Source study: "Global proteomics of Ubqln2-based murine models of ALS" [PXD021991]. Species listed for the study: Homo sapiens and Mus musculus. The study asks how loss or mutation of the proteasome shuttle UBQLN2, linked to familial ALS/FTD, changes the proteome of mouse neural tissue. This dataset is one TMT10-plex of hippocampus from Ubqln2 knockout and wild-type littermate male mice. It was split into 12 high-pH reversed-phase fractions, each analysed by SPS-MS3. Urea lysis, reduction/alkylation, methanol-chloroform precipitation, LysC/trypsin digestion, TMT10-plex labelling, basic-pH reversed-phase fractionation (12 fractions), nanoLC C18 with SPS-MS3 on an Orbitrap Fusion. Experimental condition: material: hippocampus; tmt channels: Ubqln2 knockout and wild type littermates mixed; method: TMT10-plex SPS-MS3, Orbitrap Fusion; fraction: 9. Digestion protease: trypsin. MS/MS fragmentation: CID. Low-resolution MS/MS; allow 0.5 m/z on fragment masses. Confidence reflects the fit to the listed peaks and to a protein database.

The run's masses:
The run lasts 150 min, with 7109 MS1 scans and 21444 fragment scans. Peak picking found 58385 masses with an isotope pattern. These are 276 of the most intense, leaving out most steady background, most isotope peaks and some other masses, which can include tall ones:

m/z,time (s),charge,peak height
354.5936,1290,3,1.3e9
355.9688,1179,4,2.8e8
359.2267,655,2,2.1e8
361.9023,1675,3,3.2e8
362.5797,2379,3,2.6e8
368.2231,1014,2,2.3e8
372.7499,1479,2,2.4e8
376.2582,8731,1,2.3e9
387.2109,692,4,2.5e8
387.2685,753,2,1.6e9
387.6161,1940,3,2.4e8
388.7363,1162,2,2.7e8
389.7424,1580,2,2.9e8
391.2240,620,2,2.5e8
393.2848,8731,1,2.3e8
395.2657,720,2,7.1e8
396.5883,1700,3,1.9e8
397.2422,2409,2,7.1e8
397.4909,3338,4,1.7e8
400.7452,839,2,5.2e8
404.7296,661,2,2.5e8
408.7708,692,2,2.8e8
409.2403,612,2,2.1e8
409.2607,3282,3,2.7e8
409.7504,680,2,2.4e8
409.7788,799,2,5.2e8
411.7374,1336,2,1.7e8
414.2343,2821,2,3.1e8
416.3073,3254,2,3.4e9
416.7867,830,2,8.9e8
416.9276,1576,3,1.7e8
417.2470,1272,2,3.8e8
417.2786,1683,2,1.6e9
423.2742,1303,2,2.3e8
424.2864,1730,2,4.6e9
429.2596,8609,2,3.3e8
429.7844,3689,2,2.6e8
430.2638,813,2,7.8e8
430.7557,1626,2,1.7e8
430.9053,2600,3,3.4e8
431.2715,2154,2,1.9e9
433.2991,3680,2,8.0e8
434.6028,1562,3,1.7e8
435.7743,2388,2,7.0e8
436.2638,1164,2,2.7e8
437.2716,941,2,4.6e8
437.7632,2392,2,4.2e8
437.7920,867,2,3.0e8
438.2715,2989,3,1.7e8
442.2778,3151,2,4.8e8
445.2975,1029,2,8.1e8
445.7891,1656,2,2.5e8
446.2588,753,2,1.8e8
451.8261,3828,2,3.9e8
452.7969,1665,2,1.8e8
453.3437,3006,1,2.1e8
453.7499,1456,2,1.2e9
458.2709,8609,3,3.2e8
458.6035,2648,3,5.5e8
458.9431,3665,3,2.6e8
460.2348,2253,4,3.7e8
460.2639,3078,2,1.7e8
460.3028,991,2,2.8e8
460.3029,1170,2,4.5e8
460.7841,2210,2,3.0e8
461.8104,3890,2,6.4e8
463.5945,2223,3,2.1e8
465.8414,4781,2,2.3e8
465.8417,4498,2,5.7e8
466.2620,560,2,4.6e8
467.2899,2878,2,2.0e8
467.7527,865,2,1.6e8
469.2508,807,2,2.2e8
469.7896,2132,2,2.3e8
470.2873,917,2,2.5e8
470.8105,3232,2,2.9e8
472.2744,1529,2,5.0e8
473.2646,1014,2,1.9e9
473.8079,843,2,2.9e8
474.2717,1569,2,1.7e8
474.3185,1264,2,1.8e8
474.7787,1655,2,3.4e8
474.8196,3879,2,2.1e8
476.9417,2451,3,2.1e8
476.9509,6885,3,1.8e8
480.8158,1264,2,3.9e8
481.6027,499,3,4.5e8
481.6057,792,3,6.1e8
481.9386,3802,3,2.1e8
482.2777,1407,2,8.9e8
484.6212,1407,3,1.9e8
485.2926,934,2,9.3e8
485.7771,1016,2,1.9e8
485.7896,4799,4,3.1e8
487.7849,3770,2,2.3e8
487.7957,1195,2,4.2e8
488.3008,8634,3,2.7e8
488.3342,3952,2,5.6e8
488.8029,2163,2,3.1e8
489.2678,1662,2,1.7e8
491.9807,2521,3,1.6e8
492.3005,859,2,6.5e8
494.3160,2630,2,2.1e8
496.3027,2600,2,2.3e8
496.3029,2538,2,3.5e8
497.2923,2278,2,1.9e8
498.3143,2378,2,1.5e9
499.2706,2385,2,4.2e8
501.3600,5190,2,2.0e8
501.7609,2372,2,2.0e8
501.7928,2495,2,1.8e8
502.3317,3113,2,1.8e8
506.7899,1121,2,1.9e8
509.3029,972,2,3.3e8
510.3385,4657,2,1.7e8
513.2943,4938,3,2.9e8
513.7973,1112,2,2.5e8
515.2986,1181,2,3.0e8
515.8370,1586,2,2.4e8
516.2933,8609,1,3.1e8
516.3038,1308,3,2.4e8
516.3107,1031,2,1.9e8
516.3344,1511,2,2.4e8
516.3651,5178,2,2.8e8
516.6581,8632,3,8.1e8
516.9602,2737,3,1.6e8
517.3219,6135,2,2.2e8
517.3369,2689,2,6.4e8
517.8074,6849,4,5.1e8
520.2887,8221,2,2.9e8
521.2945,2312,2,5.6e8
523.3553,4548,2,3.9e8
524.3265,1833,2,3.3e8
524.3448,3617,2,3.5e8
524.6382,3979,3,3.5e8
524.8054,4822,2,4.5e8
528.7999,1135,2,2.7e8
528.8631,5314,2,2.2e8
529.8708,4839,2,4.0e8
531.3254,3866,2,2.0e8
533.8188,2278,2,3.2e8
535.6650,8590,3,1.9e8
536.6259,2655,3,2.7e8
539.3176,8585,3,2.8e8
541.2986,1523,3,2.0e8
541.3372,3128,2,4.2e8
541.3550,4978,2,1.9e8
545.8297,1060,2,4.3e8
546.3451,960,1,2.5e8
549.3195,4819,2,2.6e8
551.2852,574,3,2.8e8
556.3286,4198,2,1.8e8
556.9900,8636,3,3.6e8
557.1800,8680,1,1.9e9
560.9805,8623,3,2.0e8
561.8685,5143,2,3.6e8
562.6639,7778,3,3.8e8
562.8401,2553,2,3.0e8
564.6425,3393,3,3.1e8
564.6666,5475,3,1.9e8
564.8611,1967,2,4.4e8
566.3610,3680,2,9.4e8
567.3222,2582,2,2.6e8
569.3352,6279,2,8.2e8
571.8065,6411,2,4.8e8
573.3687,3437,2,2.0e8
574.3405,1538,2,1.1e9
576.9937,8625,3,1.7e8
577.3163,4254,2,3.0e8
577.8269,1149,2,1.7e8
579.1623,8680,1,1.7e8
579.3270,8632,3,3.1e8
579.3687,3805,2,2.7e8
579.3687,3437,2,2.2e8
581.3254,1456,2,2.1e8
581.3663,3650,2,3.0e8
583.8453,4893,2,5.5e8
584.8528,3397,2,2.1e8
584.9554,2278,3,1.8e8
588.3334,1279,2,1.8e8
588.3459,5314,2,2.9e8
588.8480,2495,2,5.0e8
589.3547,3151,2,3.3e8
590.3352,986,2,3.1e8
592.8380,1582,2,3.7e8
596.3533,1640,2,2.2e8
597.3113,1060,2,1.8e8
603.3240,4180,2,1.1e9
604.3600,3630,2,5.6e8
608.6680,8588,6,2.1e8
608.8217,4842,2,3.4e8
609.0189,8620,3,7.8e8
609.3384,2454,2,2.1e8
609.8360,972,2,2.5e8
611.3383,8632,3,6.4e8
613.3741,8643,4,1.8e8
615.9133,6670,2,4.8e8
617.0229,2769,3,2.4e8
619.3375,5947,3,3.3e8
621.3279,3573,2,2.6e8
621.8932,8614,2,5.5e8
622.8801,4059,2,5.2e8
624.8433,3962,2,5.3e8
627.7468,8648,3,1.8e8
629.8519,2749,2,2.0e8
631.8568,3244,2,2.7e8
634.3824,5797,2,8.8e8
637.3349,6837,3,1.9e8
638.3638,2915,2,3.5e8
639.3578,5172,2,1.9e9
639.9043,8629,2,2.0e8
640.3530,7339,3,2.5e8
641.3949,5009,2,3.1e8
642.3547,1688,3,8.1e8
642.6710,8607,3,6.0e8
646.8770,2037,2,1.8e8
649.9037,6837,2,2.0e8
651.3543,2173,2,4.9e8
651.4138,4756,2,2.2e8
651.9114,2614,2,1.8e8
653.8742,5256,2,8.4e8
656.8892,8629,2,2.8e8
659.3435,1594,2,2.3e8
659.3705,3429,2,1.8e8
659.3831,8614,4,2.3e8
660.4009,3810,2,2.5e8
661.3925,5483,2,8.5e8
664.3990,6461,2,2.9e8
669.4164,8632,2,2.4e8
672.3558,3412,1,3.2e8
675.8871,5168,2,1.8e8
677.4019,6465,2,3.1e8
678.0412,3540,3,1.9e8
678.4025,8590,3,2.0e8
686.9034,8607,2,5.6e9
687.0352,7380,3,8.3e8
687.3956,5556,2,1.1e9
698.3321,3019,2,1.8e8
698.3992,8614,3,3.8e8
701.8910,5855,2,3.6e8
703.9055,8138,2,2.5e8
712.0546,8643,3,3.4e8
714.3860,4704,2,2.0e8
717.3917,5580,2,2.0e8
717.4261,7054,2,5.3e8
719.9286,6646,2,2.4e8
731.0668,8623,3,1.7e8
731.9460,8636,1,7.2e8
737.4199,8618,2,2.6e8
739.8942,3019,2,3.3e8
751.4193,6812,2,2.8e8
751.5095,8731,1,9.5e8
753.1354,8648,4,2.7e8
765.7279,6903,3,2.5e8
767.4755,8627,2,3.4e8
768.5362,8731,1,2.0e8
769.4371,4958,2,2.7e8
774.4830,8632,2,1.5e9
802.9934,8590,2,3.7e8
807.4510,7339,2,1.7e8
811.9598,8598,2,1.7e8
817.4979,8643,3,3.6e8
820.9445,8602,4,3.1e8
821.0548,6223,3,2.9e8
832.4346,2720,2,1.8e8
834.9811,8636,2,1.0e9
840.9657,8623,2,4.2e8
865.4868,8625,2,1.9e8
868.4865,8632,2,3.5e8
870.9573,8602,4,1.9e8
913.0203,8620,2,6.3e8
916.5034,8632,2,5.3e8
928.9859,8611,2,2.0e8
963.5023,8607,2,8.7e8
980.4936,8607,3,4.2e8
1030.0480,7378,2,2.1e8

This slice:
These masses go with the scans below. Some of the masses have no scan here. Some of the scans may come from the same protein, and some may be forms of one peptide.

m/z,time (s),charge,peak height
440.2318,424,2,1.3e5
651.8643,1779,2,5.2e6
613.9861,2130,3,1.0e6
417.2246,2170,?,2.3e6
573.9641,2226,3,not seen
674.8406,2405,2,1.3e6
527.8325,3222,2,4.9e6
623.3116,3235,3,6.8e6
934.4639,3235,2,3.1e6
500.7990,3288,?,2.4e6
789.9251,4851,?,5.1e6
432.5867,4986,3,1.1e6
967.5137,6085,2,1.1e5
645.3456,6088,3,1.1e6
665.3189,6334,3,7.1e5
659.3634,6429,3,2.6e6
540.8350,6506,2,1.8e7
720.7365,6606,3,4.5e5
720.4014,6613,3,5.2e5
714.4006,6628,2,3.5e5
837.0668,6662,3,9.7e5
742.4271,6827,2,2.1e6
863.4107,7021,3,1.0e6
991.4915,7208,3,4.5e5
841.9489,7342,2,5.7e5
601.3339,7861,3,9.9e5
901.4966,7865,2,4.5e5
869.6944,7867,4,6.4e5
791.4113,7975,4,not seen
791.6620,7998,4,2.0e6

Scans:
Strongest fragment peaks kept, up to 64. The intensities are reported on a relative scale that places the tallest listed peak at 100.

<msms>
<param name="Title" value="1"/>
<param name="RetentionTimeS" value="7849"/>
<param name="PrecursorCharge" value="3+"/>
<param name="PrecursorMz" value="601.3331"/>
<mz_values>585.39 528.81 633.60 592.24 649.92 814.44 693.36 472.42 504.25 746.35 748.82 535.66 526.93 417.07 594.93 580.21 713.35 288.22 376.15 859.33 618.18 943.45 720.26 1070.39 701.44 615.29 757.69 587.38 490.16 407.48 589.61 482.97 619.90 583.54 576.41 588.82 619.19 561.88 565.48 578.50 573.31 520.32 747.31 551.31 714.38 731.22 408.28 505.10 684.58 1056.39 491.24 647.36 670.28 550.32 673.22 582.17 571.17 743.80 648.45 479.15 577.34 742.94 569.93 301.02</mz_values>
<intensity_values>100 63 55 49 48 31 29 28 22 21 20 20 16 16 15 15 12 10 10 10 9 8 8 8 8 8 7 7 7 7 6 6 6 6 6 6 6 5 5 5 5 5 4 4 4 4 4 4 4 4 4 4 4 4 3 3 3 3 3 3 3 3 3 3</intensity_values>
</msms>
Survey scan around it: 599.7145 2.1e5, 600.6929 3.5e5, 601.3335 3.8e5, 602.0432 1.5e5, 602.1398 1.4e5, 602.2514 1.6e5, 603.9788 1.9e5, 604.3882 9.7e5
Sequence: [TMT6plex]-QSQQLELLESELR
Confidence: very strong, 99%
Protein: Plexin-C1 (Plxnc1, Q9QZC2)
Fragment annotation: y2 at 288.22, b6^2 at 472.42, y4 at 504.25, y4+i at 505.10, b7^2 at 528.81, y9^2 at 551.31, b3 at 573.31, b8^2 at 585.39, b9^2 at 649.92, b10^2 at 693.36, b4 at 701.44, y6 at 746.35, y6+i at 747.31, b11-H2O^2 at 748.82, b5 or b12^2 at 814.44, y7 at 859.33, b6 at 943.45

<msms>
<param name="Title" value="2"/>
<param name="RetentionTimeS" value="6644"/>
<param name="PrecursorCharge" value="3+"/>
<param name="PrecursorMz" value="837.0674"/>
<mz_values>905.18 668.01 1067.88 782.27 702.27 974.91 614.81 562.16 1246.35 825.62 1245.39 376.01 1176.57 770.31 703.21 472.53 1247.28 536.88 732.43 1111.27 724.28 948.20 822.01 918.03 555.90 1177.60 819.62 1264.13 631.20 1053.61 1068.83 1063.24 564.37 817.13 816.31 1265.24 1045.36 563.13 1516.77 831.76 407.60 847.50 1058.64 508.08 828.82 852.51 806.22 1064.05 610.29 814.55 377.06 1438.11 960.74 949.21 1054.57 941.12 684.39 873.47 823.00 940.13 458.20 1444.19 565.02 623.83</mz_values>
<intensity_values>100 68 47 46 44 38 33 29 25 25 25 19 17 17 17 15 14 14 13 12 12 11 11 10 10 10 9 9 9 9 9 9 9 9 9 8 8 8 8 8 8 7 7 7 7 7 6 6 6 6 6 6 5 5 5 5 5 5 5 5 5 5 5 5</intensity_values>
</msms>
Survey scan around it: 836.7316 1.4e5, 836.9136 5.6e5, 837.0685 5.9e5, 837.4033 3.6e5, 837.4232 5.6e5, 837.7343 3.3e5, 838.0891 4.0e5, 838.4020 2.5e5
Sequence: [TMT6plex]-LDASQEATTVC[Carbamidomethyl]QEDGLWSNR
Confidence: strong, 90%
Protein: CUB and sushi domain-containing protein 1 (Csmd1, Q923L3)
Fragment annotation: y3 at 376.01, y3+i at 377.06, b2 at 458.20, y4 at 562.16, y4+i at 563.13, b10-H2O^2 or b10-NH3^2 at 614.81, y6 at 732.43, b13^2 at 831.76, b6 at 873.47, b15^2 at 918.03, b16^2 at 974.91, b8 at 1045.36, b17^2 at 1067.88, b18^2 at 1111.27, b10 at 1245.39

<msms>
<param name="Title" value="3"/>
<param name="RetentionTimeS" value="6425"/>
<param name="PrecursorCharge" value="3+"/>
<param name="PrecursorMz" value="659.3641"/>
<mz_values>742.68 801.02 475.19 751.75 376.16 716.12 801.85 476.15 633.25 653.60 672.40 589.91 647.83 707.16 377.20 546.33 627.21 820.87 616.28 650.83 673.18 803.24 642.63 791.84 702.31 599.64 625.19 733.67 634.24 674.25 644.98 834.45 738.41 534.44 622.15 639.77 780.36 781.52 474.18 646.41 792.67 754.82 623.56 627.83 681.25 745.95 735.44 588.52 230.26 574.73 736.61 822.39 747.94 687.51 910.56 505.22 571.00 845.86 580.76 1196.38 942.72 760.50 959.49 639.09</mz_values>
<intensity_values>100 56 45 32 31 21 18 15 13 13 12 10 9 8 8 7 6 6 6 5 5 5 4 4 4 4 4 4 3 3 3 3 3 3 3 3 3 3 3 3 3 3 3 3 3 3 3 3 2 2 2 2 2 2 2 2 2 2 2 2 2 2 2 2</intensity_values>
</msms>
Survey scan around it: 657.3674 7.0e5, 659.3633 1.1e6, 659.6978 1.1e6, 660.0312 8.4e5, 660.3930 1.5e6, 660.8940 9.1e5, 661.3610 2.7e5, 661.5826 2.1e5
Sequence: [TMT6plex]-QTYLSSGTEFSAVK[TMT6plex]
Confidence: very strong, 99%
Protein: Contactin-associated protein-like 4 (Cntnap4, Q99P47)
Fragment annotation: y1 at 376.16, y1+i at 377.20, y2 at 475.19, y2+i at 476.15, y3 at 546.33, b9-H2O^2 at 589.91, y4-NH3 at 616.28, b3 at 622.15, y4 at 633.25, y4+i at 634.24, precursor-H2O^3 at 653.60, b10^2 at 672.40, b11^2 at 716.12, b4 at 735.44, b12-H2O^2 at 742.68, b12^2 at 751.75, y5 at 780.36, b13^2 at 801.02, b5 at 822.39, b9 at 1196.38

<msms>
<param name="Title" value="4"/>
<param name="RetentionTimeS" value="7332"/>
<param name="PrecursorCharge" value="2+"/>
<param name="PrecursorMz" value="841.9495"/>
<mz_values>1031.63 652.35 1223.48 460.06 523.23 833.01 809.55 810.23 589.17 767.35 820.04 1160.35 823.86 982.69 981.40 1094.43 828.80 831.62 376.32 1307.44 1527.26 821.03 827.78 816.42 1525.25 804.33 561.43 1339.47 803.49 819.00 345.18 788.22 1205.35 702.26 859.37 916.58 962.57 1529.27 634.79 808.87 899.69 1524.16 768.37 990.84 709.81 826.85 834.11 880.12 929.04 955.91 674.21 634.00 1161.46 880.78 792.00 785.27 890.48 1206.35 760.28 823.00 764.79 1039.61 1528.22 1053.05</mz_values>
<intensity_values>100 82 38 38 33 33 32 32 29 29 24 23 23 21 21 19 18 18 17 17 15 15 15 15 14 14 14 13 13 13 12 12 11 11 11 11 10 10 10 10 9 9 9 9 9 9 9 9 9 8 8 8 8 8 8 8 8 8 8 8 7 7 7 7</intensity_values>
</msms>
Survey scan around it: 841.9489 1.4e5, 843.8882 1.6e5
Sequence: [TMT6plex]-DDQ[Deamidated]ITLDEFK[TMT6plex]
Confidence: very strong, 99%
Protein: Visinin-like protein 1 (Vsnl1, P62761)
Fragment annotation: b1 at 345.18, y1 at 376.32, b2 at 460.06, y2 at 523.23, b3 at 589.17, y3 at 652.35, a4 at 674.21, b4 at 702.26, y4 at 767.35, y4+i at 768.37, b5-H2O at 785.27, precursor-H2O^2 at 833.01, y6 at 981.40, b7 at 1031.63, y7 at 1094.43, b8 at 1160.35, b8+i at 1161.46, y8 at 1223.48, b9 at 1307.44

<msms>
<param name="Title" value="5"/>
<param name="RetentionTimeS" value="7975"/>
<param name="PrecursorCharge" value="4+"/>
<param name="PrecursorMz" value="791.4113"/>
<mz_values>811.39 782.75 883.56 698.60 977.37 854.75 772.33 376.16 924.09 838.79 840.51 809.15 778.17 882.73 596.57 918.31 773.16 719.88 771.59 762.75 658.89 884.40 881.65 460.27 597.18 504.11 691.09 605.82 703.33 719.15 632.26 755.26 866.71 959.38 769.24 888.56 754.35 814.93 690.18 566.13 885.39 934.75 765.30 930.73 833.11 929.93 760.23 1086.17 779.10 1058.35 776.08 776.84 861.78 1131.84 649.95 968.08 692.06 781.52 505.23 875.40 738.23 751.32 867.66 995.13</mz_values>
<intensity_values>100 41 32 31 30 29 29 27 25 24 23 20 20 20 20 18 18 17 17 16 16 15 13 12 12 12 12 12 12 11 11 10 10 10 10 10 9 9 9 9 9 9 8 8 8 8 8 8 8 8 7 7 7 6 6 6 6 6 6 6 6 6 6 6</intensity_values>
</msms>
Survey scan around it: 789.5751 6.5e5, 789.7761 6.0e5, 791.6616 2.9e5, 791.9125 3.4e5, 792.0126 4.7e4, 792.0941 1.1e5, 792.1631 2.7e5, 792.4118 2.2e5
Sequence: [TMT6plex]-MVPPDAPSSVSTGSPQPPSFTYAQQK[TMT6plex]
Confidence: very strong, 99%
Protein: Zyxin (Zyx, Q62523)
Fragment annotation: y1 at 376.16, b2 at 460.27, y3 at 632.26, y9^2 at 649.95, y10^2 at 698.60, y4 at 703.33, b5-H2O at 751.32, b5 at 769.24, b15-H2O^2 or y12^2 at 811.39, b6 at 840.51, y13^2 at 854.75, b16-H2O^2 at 875.40, y16-H2O^2 at 968.08, y16^2 at 977.37

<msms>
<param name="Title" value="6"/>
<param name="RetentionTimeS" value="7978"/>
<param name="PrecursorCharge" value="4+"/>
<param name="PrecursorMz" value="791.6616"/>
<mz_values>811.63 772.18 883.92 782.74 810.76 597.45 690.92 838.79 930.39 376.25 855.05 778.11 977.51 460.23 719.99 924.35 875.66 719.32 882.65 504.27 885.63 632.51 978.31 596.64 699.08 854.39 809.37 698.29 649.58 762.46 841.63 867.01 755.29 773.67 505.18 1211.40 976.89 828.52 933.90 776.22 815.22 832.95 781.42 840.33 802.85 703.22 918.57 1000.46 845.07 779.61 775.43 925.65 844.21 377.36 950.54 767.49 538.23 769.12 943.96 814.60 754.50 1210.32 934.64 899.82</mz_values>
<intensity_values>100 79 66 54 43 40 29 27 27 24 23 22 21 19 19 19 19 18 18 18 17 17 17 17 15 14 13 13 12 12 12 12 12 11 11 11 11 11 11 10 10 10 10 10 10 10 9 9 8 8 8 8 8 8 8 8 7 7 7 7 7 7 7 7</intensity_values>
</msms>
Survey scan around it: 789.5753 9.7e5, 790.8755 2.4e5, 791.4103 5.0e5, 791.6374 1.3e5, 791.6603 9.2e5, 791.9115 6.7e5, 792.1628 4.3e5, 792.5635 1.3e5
Sequence: [TMT6plex]-MVPPDAPSSVSTGSPQPPSFTYAQQK[TMT6plex] as its M+1 isotope
Confidence: very strong, 99%
Protein: Zyxin (Zyx, Q62523)
Fragment annotation: y1 at 376.25, y1+i at 377.36, b2 at 460.23, y2 at 504.27, y3 at 632.51, y4 at 703.22, b14^2 at 772.18, y12^2 at 810.76, b15-H2O^2 at 811.63, b6 at 840.33, y13^2 at 854.39, y15^2 at 933.90, y6-NH3 at 950.54, y16^2 at 976.89

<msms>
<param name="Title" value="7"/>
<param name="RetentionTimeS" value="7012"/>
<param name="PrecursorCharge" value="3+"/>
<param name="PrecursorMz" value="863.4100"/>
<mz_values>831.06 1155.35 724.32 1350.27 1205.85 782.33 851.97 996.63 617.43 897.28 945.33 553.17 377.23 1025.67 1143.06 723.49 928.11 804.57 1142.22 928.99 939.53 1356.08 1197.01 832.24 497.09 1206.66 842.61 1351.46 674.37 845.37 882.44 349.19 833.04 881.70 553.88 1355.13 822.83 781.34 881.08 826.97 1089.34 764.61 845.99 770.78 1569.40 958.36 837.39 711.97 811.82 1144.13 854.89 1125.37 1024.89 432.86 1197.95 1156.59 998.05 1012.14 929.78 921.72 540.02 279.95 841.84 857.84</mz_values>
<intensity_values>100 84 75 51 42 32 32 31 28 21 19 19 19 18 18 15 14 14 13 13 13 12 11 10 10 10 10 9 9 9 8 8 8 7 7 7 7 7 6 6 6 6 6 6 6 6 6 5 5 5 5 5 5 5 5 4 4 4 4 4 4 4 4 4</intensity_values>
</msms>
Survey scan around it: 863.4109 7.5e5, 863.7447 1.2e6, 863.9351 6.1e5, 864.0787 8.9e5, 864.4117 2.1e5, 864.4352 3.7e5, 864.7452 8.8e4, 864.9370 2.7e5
Sequence: [TMT6plex]-RDYSLQIQNVDVTDDGPYTC[Carbamidomethyl]
Confidence: very strong, 99%
Protein: Neuronal growth regulator 1 (Negr1, Q80Z24)
Fragment annotation: y2 at 279.95, b5^2 at 432.86, b6^2 at 497.09, y4 at 540.02, b7^2 at 553.17, b8^2 at 617.43, b9^2 at 674.37, b10^2 at 724.32, b11^2 at 781.34, b12^2 at 831.06, b13^2 at 881.70, y8 at 928.11, b15^2 at 996.63, b16^2 at 1024.89, y10 at 1142.22, b18^2 at 1155.35, b19-H2O^2 or b19-NH3^2 at 1197.01, b19^2 at 1205.85

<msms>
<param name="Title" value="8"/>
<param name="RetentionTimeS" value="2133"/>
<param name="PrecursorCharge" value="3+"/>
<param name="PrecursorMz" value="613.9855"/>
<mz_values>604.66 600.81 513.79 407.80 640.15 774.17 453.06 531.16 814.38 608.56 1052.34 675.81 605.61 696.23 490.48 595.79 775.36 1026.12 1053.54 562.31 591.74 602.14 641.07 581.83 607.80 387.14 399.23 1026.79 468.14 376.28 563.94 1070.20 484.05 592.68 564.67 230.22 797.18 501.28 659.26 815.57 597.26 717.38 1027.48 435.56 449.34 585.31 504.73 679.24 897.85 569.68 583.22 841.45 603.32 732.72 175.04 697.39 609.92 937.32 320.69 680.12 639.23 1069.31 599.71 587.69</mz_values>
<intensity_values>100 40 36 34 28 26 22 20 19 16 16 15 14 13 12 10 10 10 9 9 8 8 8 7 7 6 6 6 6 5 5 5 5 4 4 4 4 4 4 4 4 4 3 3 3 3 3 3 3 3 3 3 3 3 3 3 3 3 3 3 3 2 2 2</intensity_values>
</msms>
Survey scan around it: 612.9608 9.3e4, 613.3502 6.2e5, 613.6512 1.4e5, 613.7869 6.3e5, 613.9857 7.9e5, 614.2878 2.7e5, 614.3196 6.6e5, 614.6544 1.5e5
Sequence: [TMT6plex]-DHSAPC[Carbamidomethyl]EPLNNK[TMT6plex]
Confidence: very strong, 99%
Protein: ATP-binding cassette sub-family A member 9 (Abca9, Q8K449)
Fragment annotation: y1 at 376.28, y5^2 at 407.80, b6^2 at 449.34, y2 at 490.48, b7^2 at 513.79, b8^2 at 562.31, y8-H2O^2 at 591.74, y8^2 at 600.81, y3 at 604.66, y3+i at 605.61, b4 at 640.15, b4+i at 641.07, b10^2 at 675.81, y4 at 717.38, b11^2 at 732.72, y5 at 814.38, y5+i at 815.57, b7 at 1026.12

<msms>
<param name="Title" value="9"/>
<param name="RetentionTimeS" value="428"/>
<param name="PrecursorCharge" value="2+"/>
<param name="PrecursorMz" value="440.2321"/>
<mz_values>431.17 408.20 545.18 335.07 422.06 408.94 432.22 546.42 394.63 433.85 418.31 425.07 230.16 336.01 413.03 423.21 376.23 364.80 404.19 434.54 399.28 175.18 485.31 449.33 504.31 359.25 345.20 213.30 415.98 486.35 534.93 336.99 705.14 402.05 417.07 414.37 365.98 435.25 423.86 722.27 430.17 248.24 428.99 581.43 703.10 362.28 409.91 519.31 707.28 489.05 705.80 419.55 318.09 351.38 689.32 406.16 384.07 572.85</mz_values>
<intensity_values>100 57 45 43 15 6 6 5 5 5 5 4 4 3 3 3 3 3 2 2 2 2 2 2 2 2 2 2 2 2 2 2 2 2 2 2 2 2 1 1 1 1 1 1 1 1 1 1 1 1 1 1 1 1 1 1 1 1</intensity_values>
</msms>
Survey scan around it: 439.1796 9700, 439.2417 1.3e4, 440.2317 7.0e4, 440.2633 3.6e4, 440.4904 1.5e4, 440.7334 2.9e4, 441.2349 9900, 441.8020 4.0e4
Sequence: no confident match

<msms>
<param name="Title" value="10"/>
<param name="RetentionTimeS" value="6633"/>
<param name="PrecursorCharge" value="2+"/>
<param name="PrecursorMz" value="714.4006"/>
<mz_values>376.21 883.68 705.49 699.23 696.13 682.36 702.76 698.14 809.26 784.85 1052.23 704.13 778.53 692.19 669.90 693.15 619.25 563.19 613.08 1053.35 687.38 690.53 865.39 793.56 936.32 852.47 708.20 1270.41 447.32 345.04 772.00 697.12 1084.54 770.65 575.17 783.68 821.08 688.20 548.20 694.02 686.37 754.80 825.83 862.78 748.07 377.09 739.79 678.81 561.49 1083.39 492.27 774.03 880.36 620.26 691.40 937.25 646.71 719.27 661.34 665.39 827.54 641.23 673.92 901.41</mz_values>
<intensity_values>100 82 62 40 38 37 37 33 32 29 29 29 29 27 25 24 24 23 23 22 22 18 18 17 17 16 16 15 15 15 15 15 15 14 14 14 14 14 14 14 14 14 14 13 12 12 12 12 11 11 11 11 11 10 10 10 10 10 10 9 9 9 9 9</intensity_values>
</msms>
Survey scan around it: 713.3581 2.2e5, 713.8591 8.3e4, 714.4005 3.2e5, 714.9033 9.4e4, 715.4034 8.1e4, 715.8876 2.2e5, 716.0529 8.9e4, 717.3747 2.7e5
Sequence: [TMT6plex]-DFAFVAGDK[TMT6plex]
Confidence: very strong, 99%
Protein: Amyloid-beta A4 precursor protein-binding family B member 3 (Apbb3, Q8R1C9)
Fragment annotation: b1 at 345.04, y1 at 376.21, y1+i at 377.09, b2 at 492.27, y3 at 548.20, b3 at 563.19, y4 at 619.25, y4+i at 620.26, b4-H2O at 692.19, precursor-H2O^2 at 705.49, b5 at 809.26, y6 at 865.39, b6 at 880.36, y7 at 936.32, y7+i at 937.25, y8 at 1083.39

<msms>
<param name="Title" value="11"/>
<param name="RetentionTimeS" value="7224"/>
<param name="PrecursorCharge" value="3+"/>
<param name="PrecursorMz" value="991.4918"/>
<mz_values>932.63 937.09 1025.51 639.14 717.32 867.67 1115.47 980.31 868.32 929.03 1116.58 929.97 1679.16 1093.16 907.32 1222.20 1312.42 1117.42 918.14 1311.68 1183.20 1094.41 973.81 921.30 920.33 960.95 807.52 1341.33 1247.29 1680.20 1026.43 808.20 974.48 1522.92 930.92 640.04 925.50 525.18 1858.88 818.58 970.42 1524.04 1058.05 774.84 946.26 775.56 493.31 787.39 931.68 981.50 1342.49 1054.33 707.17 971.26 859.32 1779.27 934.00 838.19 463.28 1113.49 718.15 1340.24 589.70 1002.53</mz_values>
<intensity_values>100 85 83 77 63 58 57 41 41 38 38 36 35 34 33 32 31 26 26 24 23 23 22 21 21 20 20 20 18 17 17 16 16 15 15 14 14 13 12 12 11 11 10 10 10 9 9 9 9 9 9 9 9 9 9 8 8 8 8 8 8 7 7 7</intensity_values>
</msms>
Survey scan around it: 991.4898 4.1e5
Sequence: no reliable match

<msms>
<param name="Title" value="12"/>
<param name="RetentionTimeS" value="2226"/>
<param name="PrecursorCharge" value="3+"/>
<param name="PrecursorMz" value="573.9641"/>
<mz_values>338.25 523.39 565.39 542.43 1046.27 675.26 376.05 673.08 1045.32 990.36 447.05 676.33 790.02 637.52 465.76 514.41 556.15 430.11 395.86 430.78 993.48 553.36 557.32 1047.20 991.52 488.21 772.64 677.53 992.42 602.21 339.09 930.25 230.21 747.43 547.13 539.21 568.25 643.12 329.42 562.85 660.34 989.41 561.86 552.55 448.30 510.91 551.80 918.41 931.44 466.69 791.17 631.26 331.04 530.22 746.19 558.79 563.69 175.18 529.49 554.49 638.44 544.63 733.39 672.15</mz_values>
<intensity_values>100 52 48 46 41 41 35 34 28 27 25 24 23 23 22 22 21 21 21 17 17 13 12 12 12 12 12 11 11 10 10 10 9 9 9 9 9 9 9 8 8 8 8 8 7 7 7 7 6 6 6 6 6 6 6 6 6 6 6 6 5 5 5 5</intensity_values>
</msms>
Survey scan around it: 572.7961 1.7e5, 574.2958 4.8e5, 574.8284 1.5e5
Sequence: [TMT6plex]-SQGGGNEADPMAK[TMT6plex]
Confidence: very strong, 99%
Protein: SPATS2-like protein (Spats2l, Q91WJ7)
Fragment annotation: y4^2 at 338.25, y1 at 376.05, y5^2 at 395.86, b7^2 or y2-NH3 at 430.11, y2 at 447.05, b8^2 at 465.76, b9^2 at 523.39, y8^2 at 552.55, b10-H2O^2 at 562.85, b12^2 at 673.08, y4 at 675.26, b8 at 930.25, b8+i at 931.44, y7 at 990.36, y7+i at 991.52, b9 at 1045.32

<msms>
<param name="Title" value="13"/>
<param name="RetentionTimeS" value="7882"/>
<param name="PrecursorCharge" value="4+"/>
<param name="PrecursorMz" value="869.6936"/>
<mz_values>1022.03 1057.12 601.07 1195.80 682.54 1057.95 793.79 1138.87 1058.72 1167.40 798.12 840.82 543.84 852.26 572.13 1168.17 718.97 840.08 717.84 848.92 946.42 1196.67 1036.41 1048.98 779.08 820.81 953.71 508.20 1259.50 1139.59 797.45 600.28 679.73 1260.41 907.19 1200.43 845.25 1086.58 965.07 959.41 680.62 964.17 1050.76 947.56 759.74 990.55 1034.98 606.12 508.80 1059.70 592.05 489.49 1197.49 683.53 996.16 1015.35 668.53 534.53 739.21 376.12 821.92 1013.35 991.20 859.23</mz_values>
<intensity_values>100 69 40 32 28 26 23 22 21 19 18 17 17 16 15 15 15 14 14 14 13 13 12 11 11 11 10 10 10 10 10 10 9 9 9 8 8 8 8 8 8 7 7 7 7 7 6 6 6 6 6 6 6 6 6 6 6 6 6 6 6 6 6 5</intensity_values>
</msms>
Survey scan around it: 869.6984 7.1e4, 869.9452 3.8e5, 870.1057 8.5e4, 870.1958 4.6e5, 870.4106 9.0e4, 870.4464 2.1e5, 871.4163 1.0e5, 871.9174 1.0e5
Sequence: [TMT6plex]-VGDSPC[Carbamidomethyl]IGAGGYADNNLGAVSTTGHGESILK[TMT6plex]
Confidence: strong, 90%
Protein: Isoaspartyl peptidase/L-asparaginase (Asrgl1, Q8C0M9)
Fragment annotation: y1 at 376.12, y2 at 489.49, b11^2 at 601.07, b6 at 845.25, y16^2 at 907.19, b17^2 at 946.42, y17^2 at 964.17, b8 at 1015.35, y18^2 at 1022.03, y19^2 at 1057.12, b9 at 1086.58, y20^2 at 1138.87, y21^2 at 1167.40, y22^2 at 1195.80, b11 at 1200.43, y24^2 at 1259.50

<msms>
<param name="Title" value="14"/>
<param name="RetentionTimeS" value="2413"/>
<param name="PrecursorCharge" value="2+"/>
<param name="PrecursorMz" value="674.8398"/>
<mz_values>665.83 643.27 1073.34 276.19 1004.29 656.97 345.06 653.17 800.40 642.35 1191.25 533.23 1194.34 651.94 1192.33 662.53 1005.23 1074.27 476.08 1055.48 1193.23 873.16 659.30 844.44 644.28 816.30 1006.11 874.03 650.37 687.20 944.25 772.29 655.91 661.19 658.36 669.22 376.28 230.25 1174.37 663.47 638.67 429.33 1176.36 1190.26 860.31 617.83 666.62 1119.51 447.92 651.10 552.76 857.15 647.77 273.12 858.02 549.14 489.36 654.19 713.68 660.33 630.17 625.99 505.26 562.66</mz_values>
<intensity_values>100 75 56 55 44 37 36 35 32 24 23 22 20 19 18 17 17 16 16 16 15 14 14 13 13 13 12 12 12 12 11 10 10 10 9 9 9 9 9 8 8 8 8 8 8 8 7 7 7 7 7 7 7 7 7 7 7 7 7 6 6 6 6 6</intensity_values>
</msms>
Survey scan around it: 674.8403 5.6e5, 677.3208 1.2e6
Sequence: [TMT6plex]-DMGPGLGSETR
Confidence: very strong, 99%
Protein: GATOR2 complex protein WDR24 (Wdr24, Q8CFJ9)
Fragment annotation: y2 at 276.19, b1 at 345.06, a2 at 447.92, b2 at 476.08, a3 at 505.26, b3 at 533.23, y5 at 549.14, b4 at 630.17, precursor-H2O^2 at 665.83, b5-H2O at 669.22, b5 at 687.20, a6 at 772.29, b6 at 800.40, y8 at 816.30, b7 at 857.15, y9 at 873.16, b8 at 944.25, y10 at 1004.29, y10+i at 1005.23, b9-H2O at 1055.48, b9 at 1073.34, b9+i at 1074.27, b10 at 1174.37

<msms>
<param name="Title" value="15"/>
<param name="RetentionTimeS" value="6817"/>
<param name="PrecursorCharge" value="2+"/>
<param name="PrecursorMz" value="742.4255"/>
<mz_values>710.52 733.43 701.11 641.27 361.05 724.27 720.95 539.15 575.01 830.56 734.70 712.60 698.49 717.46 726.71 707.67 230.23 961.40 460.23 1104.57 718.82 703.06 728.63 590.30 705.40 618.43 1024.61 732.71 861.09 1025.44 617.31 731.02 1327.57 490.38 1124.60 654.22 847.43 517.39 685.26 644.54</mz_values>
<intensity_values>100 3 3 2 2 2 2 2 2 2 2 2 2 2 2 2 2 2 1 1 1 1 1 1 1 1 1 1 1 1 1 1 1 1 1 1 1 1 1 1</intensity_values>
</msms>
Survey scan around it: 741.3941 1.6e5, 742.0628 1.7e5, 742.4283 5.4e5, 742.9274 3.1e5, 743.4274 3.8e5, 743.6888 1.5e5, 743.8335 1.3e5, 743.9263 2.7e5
Sequence: [TMT6plex]-MVGTVIMM[Oxidation]K[TMT6plex]
Confidence: moderate, 70%
Next best: [TMT6plex]-MVGTVIM[Oxidation]MK[TMT6plex] - very weak, 20%
Protein: Visinin-like protein 1 (Vsnl1, P62761)
Fragment annotation (top candidate): b1 at 361.05, precursor-H2O^2 at 733.43, b6 at 830.56

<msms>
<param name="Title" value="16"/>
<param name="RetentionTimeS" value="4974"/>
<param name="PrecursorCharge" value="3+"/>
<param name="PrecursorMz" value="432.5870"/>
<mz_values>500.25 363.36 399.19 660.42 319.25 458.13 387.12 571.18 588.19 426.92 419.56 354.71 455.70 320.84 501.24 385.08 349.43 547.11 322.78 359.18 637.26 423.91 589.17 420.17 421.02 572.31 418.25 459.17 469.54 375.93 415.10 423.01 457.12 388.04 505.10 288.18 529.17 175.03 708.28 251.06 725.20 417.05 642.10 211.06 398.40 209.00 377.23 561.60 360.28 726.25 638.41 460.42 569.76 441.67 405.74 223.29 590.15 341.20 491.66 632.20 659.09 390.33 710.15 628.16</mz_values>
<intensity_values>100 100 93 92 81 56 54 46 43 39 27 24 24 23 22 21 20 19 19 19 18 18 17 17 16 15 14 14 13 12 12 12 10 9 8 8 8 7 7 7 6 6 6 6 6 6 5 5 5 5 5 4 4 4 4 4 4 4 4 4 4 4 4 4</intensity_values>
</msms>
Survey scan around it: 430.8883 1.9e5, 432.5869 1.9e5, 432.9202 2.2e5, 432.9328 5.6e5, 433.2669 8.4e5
Sequence: [TMT6plex]-NLMHLVSPR
Confidence: strong, 95%
Protein: Beclin 1-associated autophagy-related key regulator (Atg14, Q8CDJ3)
Fragment annotation: y1 at 175.03, y3 at 359.18, y3+i at 360.28, b4^2 at 363.36, b5^2 at 419.56, b2 at 457.12, y4 at 458.13, y4+i at 459.17, b6^2 at 469.54, y5 at 571.18, y5+i at 572.31, b3 at 588.19, b3+i at 589.17, b4 at 725.20

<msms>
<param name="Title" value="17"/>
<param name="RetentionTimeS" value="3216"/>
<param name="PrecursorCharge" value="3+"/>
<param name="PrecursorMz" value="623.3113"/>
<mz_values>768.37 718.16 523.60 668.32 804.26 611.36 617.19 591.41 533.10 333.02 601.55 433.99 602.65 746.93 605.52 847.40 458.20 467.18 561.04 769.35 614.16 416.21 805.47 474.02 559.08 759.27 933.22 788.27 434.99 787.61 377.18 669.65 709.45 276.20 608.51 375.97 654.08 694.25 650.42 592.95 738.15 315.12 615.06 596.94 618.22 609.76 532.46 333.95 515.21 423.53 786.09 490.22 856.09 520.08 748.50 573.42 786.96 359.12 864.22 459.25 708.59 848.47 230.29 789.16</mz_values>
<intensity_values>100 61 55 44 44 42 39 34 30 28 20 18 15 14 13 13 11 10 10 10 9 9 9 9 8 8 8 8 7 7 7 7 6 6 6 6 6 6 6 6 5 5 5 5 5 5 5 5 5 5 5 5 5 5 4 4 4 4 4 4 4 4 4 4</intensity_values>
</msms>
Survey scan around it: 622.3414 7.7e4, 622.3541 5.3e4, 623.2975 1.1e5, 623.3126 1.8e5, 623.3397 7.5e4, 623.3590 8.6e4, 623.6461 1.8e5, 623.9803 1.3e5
Sequence: [TMT6plex]-SGDNSSSSLGDVVTGTR
Confidence: very strong, 99%
Protein: Voltage-dependent L-type calcium channel subunit beta-1 (Cacnb1, Q8R3Z5)
Fragment annotation: y3 at 333.02, y4 at 433.99, y4+i at 434.99, b8-H2O^2 at 467.18, y5-H2O at 515.21, b9-H2O^2 at 523.60, y5 at 533.10, b10^2 at 561.04, y6-H2O at 614.16, precursor-H2O^3 at 617.19, b12^2 at 668.32, b13^2 at 718.16, b14^2 at 768.37, y8 at 804.26, b16^2 at 847.40, b7 at 864.22, b8-H2O at 933.22

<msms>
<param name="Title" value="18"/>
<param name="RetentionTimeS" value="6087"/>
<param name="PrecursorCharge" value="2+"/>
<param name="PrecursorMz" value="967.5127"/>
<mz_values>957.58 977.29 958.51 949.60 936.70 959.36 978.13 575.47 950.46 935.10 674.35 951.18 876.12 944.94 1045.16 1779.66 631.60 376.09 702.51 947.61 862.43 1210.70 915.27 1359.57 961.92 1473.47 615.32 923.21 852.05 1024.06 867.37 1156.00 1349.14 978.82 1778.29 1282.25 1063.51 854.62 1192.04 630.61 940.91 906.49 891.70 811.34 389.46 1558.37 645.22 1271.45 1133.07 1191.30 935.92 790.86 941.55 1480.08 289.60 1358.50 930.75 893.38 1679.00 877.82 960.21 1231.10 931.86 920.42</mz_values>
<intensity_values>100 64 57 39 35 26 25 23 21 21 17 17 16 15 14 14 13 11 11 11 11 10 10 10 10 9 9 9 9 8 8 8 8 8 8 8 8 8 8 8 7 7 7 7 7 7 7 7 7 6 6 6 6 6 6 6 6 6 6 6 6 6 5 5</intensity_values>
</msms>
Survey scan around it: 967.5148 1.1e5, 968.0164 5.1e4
Sequence: [TMT6plex]-SALNSC[Carbamidomethyl]DPWVQAK[TMT6plex]
Confidence: very strong, 99%
Protein: HEAT repeat-containing protein 5B (Heatr5b, Q8C547)
Fragment annotation: y1 at 376.09, y3 at 575.47, b4 at 615.32, y4 or a5 at 674.35, b5 at 702.51, b6 at 862.43, y6 at 957.58, b7 at 977.29, b7+i at 978.13, b10 at 1359.57

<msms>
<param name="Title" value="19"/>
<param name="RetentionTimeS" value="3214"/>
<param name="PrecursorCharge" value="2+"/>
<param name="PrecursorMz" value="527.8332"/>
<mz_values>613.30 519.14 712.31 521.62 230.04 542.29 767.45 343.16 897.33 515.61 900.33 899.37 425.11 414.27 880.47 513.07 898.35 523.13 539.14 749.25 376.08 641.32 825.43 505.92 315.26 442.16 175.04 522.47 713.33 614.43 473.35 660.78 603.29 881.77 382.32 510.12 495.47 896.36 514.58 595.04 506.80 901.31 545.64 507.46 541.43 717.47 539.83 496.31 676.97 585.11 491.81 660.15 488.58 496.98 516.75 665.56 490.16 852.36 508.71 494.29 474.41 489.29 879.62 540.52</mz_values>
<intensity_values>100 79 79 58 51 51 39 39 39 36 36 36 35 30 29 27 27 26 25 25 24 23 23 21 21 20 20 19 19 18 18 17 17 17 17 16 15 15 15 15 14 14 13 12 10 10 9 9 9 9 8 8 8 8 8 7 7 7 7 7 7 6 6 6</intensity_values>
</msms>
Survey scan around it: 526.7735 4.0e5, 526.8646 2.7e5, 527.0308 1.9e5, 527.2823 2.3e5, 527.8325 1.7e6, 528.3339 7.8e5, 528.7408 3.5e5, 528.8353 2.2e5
Sequence: [TMT6plex]-LAQAPGLR
Confidence: very strong, 99%
Protein: Cadherin EGF LAG seven-pass G-type receptor 2 (Celsr2, Q9R0M0)
Fragment annotation: y1 at 175.04, a1 at 315.26, b1 at 343.16, b2 at 414.27, y4 at 442.16, precursor-H2O^2 at 519.14, b3 at 542.29, b4 at 613.30, b4+i at 614.43, y6 at 641.32, y7 at 712.31, y7+i at 713.33, b6 at 767.45, b7 at 880.47

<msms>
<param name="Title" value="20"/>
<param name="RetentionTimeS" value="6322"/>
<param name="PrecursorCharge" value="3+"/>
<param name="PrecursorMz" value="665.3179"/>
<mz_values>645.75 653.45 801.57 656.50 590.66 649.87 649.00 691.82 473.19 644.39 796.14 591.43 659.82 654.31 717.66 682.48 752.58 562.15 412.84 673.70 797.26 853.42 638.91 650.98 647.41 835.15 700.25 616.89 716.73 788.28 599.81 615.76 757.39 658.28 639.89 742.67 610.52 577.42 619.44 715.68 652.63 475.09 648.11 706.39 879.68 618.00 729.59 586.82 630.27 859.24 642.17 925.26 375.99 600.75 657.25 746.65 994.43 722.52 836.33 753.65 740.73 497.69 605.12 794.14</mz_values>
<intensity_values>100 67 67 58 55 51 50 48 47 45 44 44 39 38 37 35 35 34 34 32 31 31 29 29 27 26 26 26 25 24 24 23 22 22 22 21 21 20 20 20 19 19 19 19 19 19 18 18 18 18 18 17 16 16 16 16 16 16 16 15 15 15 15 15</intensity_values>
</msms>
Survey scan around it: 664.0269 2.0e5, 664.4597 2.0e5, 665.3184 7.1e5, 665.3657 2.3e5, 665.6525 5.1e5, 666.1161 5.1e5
Sequence: [TMT6plex]-AC[Carbamidomethyl]APAGPASWFSSDGQR
Confidence: strong, 90%
Protein: RUN domain-containing protein 3A (Rundc3a, O08576)
Fragment annotation: y4 at 475.09, y5 at 562.15, b10-H2O^2 at 590.66, b10^2 at 599.81, y11^2 at 619.44, y6 at 649.00, b11^2 at 673.70, b5 at 700.25, b12^2 at 716.73, b6 at 757.39, y7 at 796.14, b8 at 925.26

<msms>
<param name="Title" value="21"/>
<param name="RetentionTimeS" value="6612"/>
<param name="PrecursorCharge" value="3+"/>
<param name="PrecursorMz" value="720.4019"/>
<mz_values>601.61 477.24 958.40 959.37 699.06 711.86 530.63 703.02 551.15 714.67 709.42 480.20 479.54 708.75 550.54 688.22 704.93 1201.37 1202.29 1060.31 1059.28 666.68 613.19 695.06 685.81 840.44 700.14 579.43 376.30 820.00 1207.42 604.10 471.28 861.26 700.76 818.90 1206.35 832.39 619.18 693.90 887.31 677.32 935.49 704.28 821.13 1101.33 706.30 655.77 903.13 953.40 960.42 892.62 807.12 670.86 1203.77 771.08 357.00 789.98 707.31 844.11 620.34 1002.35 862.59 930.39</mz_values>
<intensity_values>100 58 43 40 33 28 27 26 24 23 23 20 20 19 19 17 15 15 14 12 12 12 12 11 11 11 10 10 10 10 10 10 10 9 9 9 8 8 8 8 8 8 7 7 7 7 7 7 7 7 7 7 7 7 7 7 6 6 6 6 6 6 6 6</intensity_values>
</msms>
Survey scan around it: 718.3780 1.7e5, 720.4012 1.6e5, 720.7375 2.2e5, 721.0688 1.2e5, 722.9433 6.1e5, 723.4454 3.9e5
Sequence: [TMT6plex]-ASPQVQLFTPNGADQK[TMT6plex]
Confidence: very strong, 99%
Protein: Protein KRI1 homolog (Kri1, F6WIU1)
Fragment annotation: y1 at 376.30, b7^2 at 477.24, y7^2 at 479.54, y8^2 at 530.63, b8^2 at 551.15, b9^2 at 601.61, y9^2 at 604.10, b4 at 613.19, y3 at 619.18, b6 at 840.44, y6 at 861.26, b7-H2O at 935.49, b7 at 953.40, y7 at 958.40, y8 at 1059.28, b9 at 1201.37, b9+i at 1202.29, y9 at 1206.35

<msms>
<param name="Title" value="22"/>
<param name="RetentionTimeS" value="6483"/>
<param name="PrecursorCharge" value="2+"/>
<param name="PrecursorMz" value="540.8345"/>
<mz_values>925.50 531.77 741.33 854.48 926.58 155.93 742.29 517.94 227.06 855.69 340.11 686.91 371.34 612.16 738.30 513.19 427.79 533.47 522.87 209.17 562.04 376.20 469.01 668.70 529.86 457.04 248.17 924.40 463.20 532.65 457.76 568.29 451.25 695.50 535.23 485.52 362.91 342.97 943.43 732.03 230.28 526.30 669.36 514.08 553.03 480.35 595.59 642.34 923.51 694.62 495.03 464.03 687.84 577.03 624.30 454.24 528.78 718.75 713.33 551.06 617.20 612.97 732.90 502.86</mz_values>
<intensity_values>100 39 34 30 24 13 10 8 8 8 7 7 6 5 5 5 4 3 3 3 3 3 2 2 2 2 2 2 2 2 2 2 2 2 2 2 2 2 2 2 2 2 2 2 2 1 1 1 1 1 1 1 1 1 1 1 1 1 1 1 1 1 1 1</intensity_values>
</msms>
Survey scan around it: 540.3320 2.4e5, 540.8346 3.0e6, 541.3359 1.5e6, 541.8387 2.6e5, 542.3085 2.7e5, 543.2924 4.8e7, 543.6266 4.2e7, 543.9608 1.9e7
Sequence: [TMT6plex]-IGIVELAH
Confidence: very strong, 99%
Protein: Calbindin (Calb1, P12658)
Fragment annotation: y1 at 155.93, y2 at 227.06, y3 at 340.11, y4 at 469.01, b3 at 513.19, b3+i at 514.08, precursor-H2O^2 at 531.77, y7 at 738.30, b5 at 741.33, b5+i at 742.29, b6 at 854.48, b7 at 925.50, b7+i at 926.58

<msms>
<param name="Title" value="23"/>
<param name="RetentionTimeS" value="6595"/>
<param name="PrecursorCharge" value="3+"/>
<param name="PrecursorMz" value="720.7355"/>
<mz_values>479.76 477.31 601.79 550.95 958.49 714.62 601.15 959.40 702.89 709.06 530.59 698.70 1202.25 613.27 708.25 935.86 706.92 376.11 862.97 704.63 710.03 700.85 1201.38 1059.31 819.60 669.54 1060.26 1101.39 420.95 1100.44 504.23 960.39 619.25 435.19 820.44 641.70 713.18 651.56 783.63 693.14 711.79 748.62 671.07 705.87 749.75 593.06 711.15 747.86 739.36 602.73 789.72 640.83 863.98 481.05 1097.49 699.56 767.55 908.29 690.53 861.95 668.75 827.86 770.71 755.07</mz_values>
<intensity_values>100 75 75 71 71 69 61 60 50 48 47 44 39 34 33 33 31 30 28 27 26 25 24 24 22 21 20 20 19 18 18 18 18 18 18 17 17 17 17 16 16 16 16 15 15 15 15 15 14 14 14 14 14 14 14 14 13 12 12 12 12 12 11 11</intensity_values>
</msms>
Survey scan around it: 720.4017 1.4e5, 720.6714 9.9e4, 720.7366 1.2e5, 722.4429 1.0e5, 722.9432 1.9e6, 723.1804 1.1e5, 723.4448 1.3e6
Sequence: [TMT6plex]-ASPQVQLFTPNGADQK[TMT6plex] as its M+1 isotope
Confidence: very strong, 99%
Protein: Protein KRI1 homolog (Kri1, F6WIU1)
Fragment annotation: y1 at 376.11, y7^2 at 479.76, y2 at 504.23, y8^2 at 530.59, b8^2 at 550.95, b9^2 at 601.79, b4 at 613.27, y3 at 619.25, b10-H2O^2 at 640.83, b11^2 at 706.92, precursor-H2O^3 at 714.62, b13^2 at 770.71, y7 at 958.49, y8 at 1059.31, b8 at 1100.44, b9 at 1201.38

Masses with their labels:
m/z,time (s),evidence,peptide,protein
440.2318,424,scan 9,unlabelled,-
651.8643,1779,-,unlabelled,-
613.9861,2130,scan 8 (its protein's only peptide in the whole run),[TMT6plex]-DHSAPC[Carbamidomethyl]EPLNNK[TMT6plex],Abca9 (rests on one peptide)
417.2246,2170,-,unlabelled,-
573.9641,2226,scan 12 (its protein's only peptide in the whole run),[TMT6plex]-SQGGGNEADPMAK[TMT6plex],Spats2l (rests on one peptide)
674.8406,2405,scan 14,[TMT6plex]-DMGPGLGSETR,Wdr24
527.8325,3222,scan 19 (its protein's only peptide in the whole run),[TMT6plex]-LAQAPGLR,Celsr2 (rests on one peptide)
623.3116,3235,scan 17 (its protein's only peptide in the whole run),[TMT6plex]-SGDNSSSSLGDVVTGTR,Cacnb1 (rests on one peptide)
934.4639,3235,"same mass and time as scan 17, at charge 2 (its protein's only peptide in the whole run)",[TMT6plex]-SGDNSSSSLGDVVTGTR,Cacnb1 (rests on one peptide)
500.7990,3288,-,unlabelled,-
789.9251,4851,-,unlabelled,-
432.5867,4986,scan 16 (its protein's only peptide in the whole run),[TMT6plex]-NLMHLVSPR,Atg14 (rests on one peptide)
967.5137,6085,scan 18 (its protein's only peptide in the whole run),[TMT6plex]-SALNSC[Carbamidomethyl]DPWVQAK[TMT6plex],Heatr5b (rests on one peptide)
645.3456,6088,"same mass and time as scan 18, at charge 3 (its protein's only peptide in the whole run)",[TMT6plex]-SALNSC[Carbamidomethyl]DPWVQAK[TMT6plex],Heatr5b (rests on one peptide)
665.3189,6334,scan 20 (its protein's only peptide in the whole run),[TMT6plex]-AC[Carbamidomethyl]APAGPASWFSSDGQR,Rundc3a (rests on one peptide)
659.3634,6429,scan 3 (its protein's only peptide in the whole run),[TMT6plex]-QTYLSSGTEFSAVK[TMT6plex],Cntnap4 (rests on one peptide)
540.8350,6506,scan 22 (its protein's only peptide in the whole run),[TMT6plex]-IGIVELAH,Calb1 (rests on one peptide)
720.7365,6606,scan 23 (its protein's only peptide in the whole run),[TMT6plex]-ASPQVQLFTPNGADQK[TMT6plex] as its M+1 isotope,Kri1 (rests on one peptide)
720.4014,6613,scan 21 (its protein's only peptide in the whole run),[TMT6plex]-ASPQVQLFTPNGADQK[TMT6plex],Kri1 (rests on one peptide)
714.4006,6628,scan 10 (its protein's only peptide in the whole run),[TMT6plex]-DFAFVAGDK[TMT6plex],Apbb3 (rests on one peptide)
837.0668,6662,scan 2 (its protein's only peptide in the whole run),[TMT6plex]-LDASQEATTVC[Carbamidomethyl]QEDGLWSNR,Csmd1 (rests on one peptide)
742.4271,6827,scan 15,[TMT6plex]-MVGTVIMM[Oxidation]K[TMT6plex] (site uncertain),Vsnl1
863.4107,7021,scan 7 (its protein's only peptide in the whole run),[TMT6plex]-RDYSLQIQNVDVTDDGPYTC[Carbamidomethyl],Negr1 (rests on one peptide)
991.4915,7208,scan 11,unlabelled,-
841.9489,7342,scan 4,[TMT6plex]-DDQ[Deamidated]ITLDEFK[TMT6plex],Vsnl1
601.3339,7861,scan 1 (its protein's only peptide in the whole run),[TMT6plex]-QSQQLELLESELR,Plxnc1 (rests on one peptide)
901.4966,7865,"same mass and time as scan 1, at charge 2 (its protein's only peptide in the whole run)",[TMT6plex]-QSQQLELLESELR,Plxnc1 (rests on one peptide)
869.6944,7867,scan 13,[TMT6plex]-VGDSPC[Carbamidomethyl]IGAGGYADNNLGAVSTTGHGESILK[TMT6plex],Asrgl1
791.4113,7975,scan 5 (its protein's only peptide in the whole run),[TMT6plex]-MVPPDAPSSVSTGSPQPPSFTYAQQK[TMT6plex],Zyx (rests on one peptide)
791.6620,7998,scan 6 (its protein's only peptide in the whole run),[TMT6plex]-MVPPDAPSSVSTGSPQPPSFTYAQQK[TMT6plex] as its M+1 isotope,Zyx (rests on one peptide)

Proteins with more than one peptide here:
- Scans 4 and 15: 2 peptides of Visinin-like protein 1 (Vsnl1, P62761). These scans cover residues 131-139 and 163-172 of its 191 residues.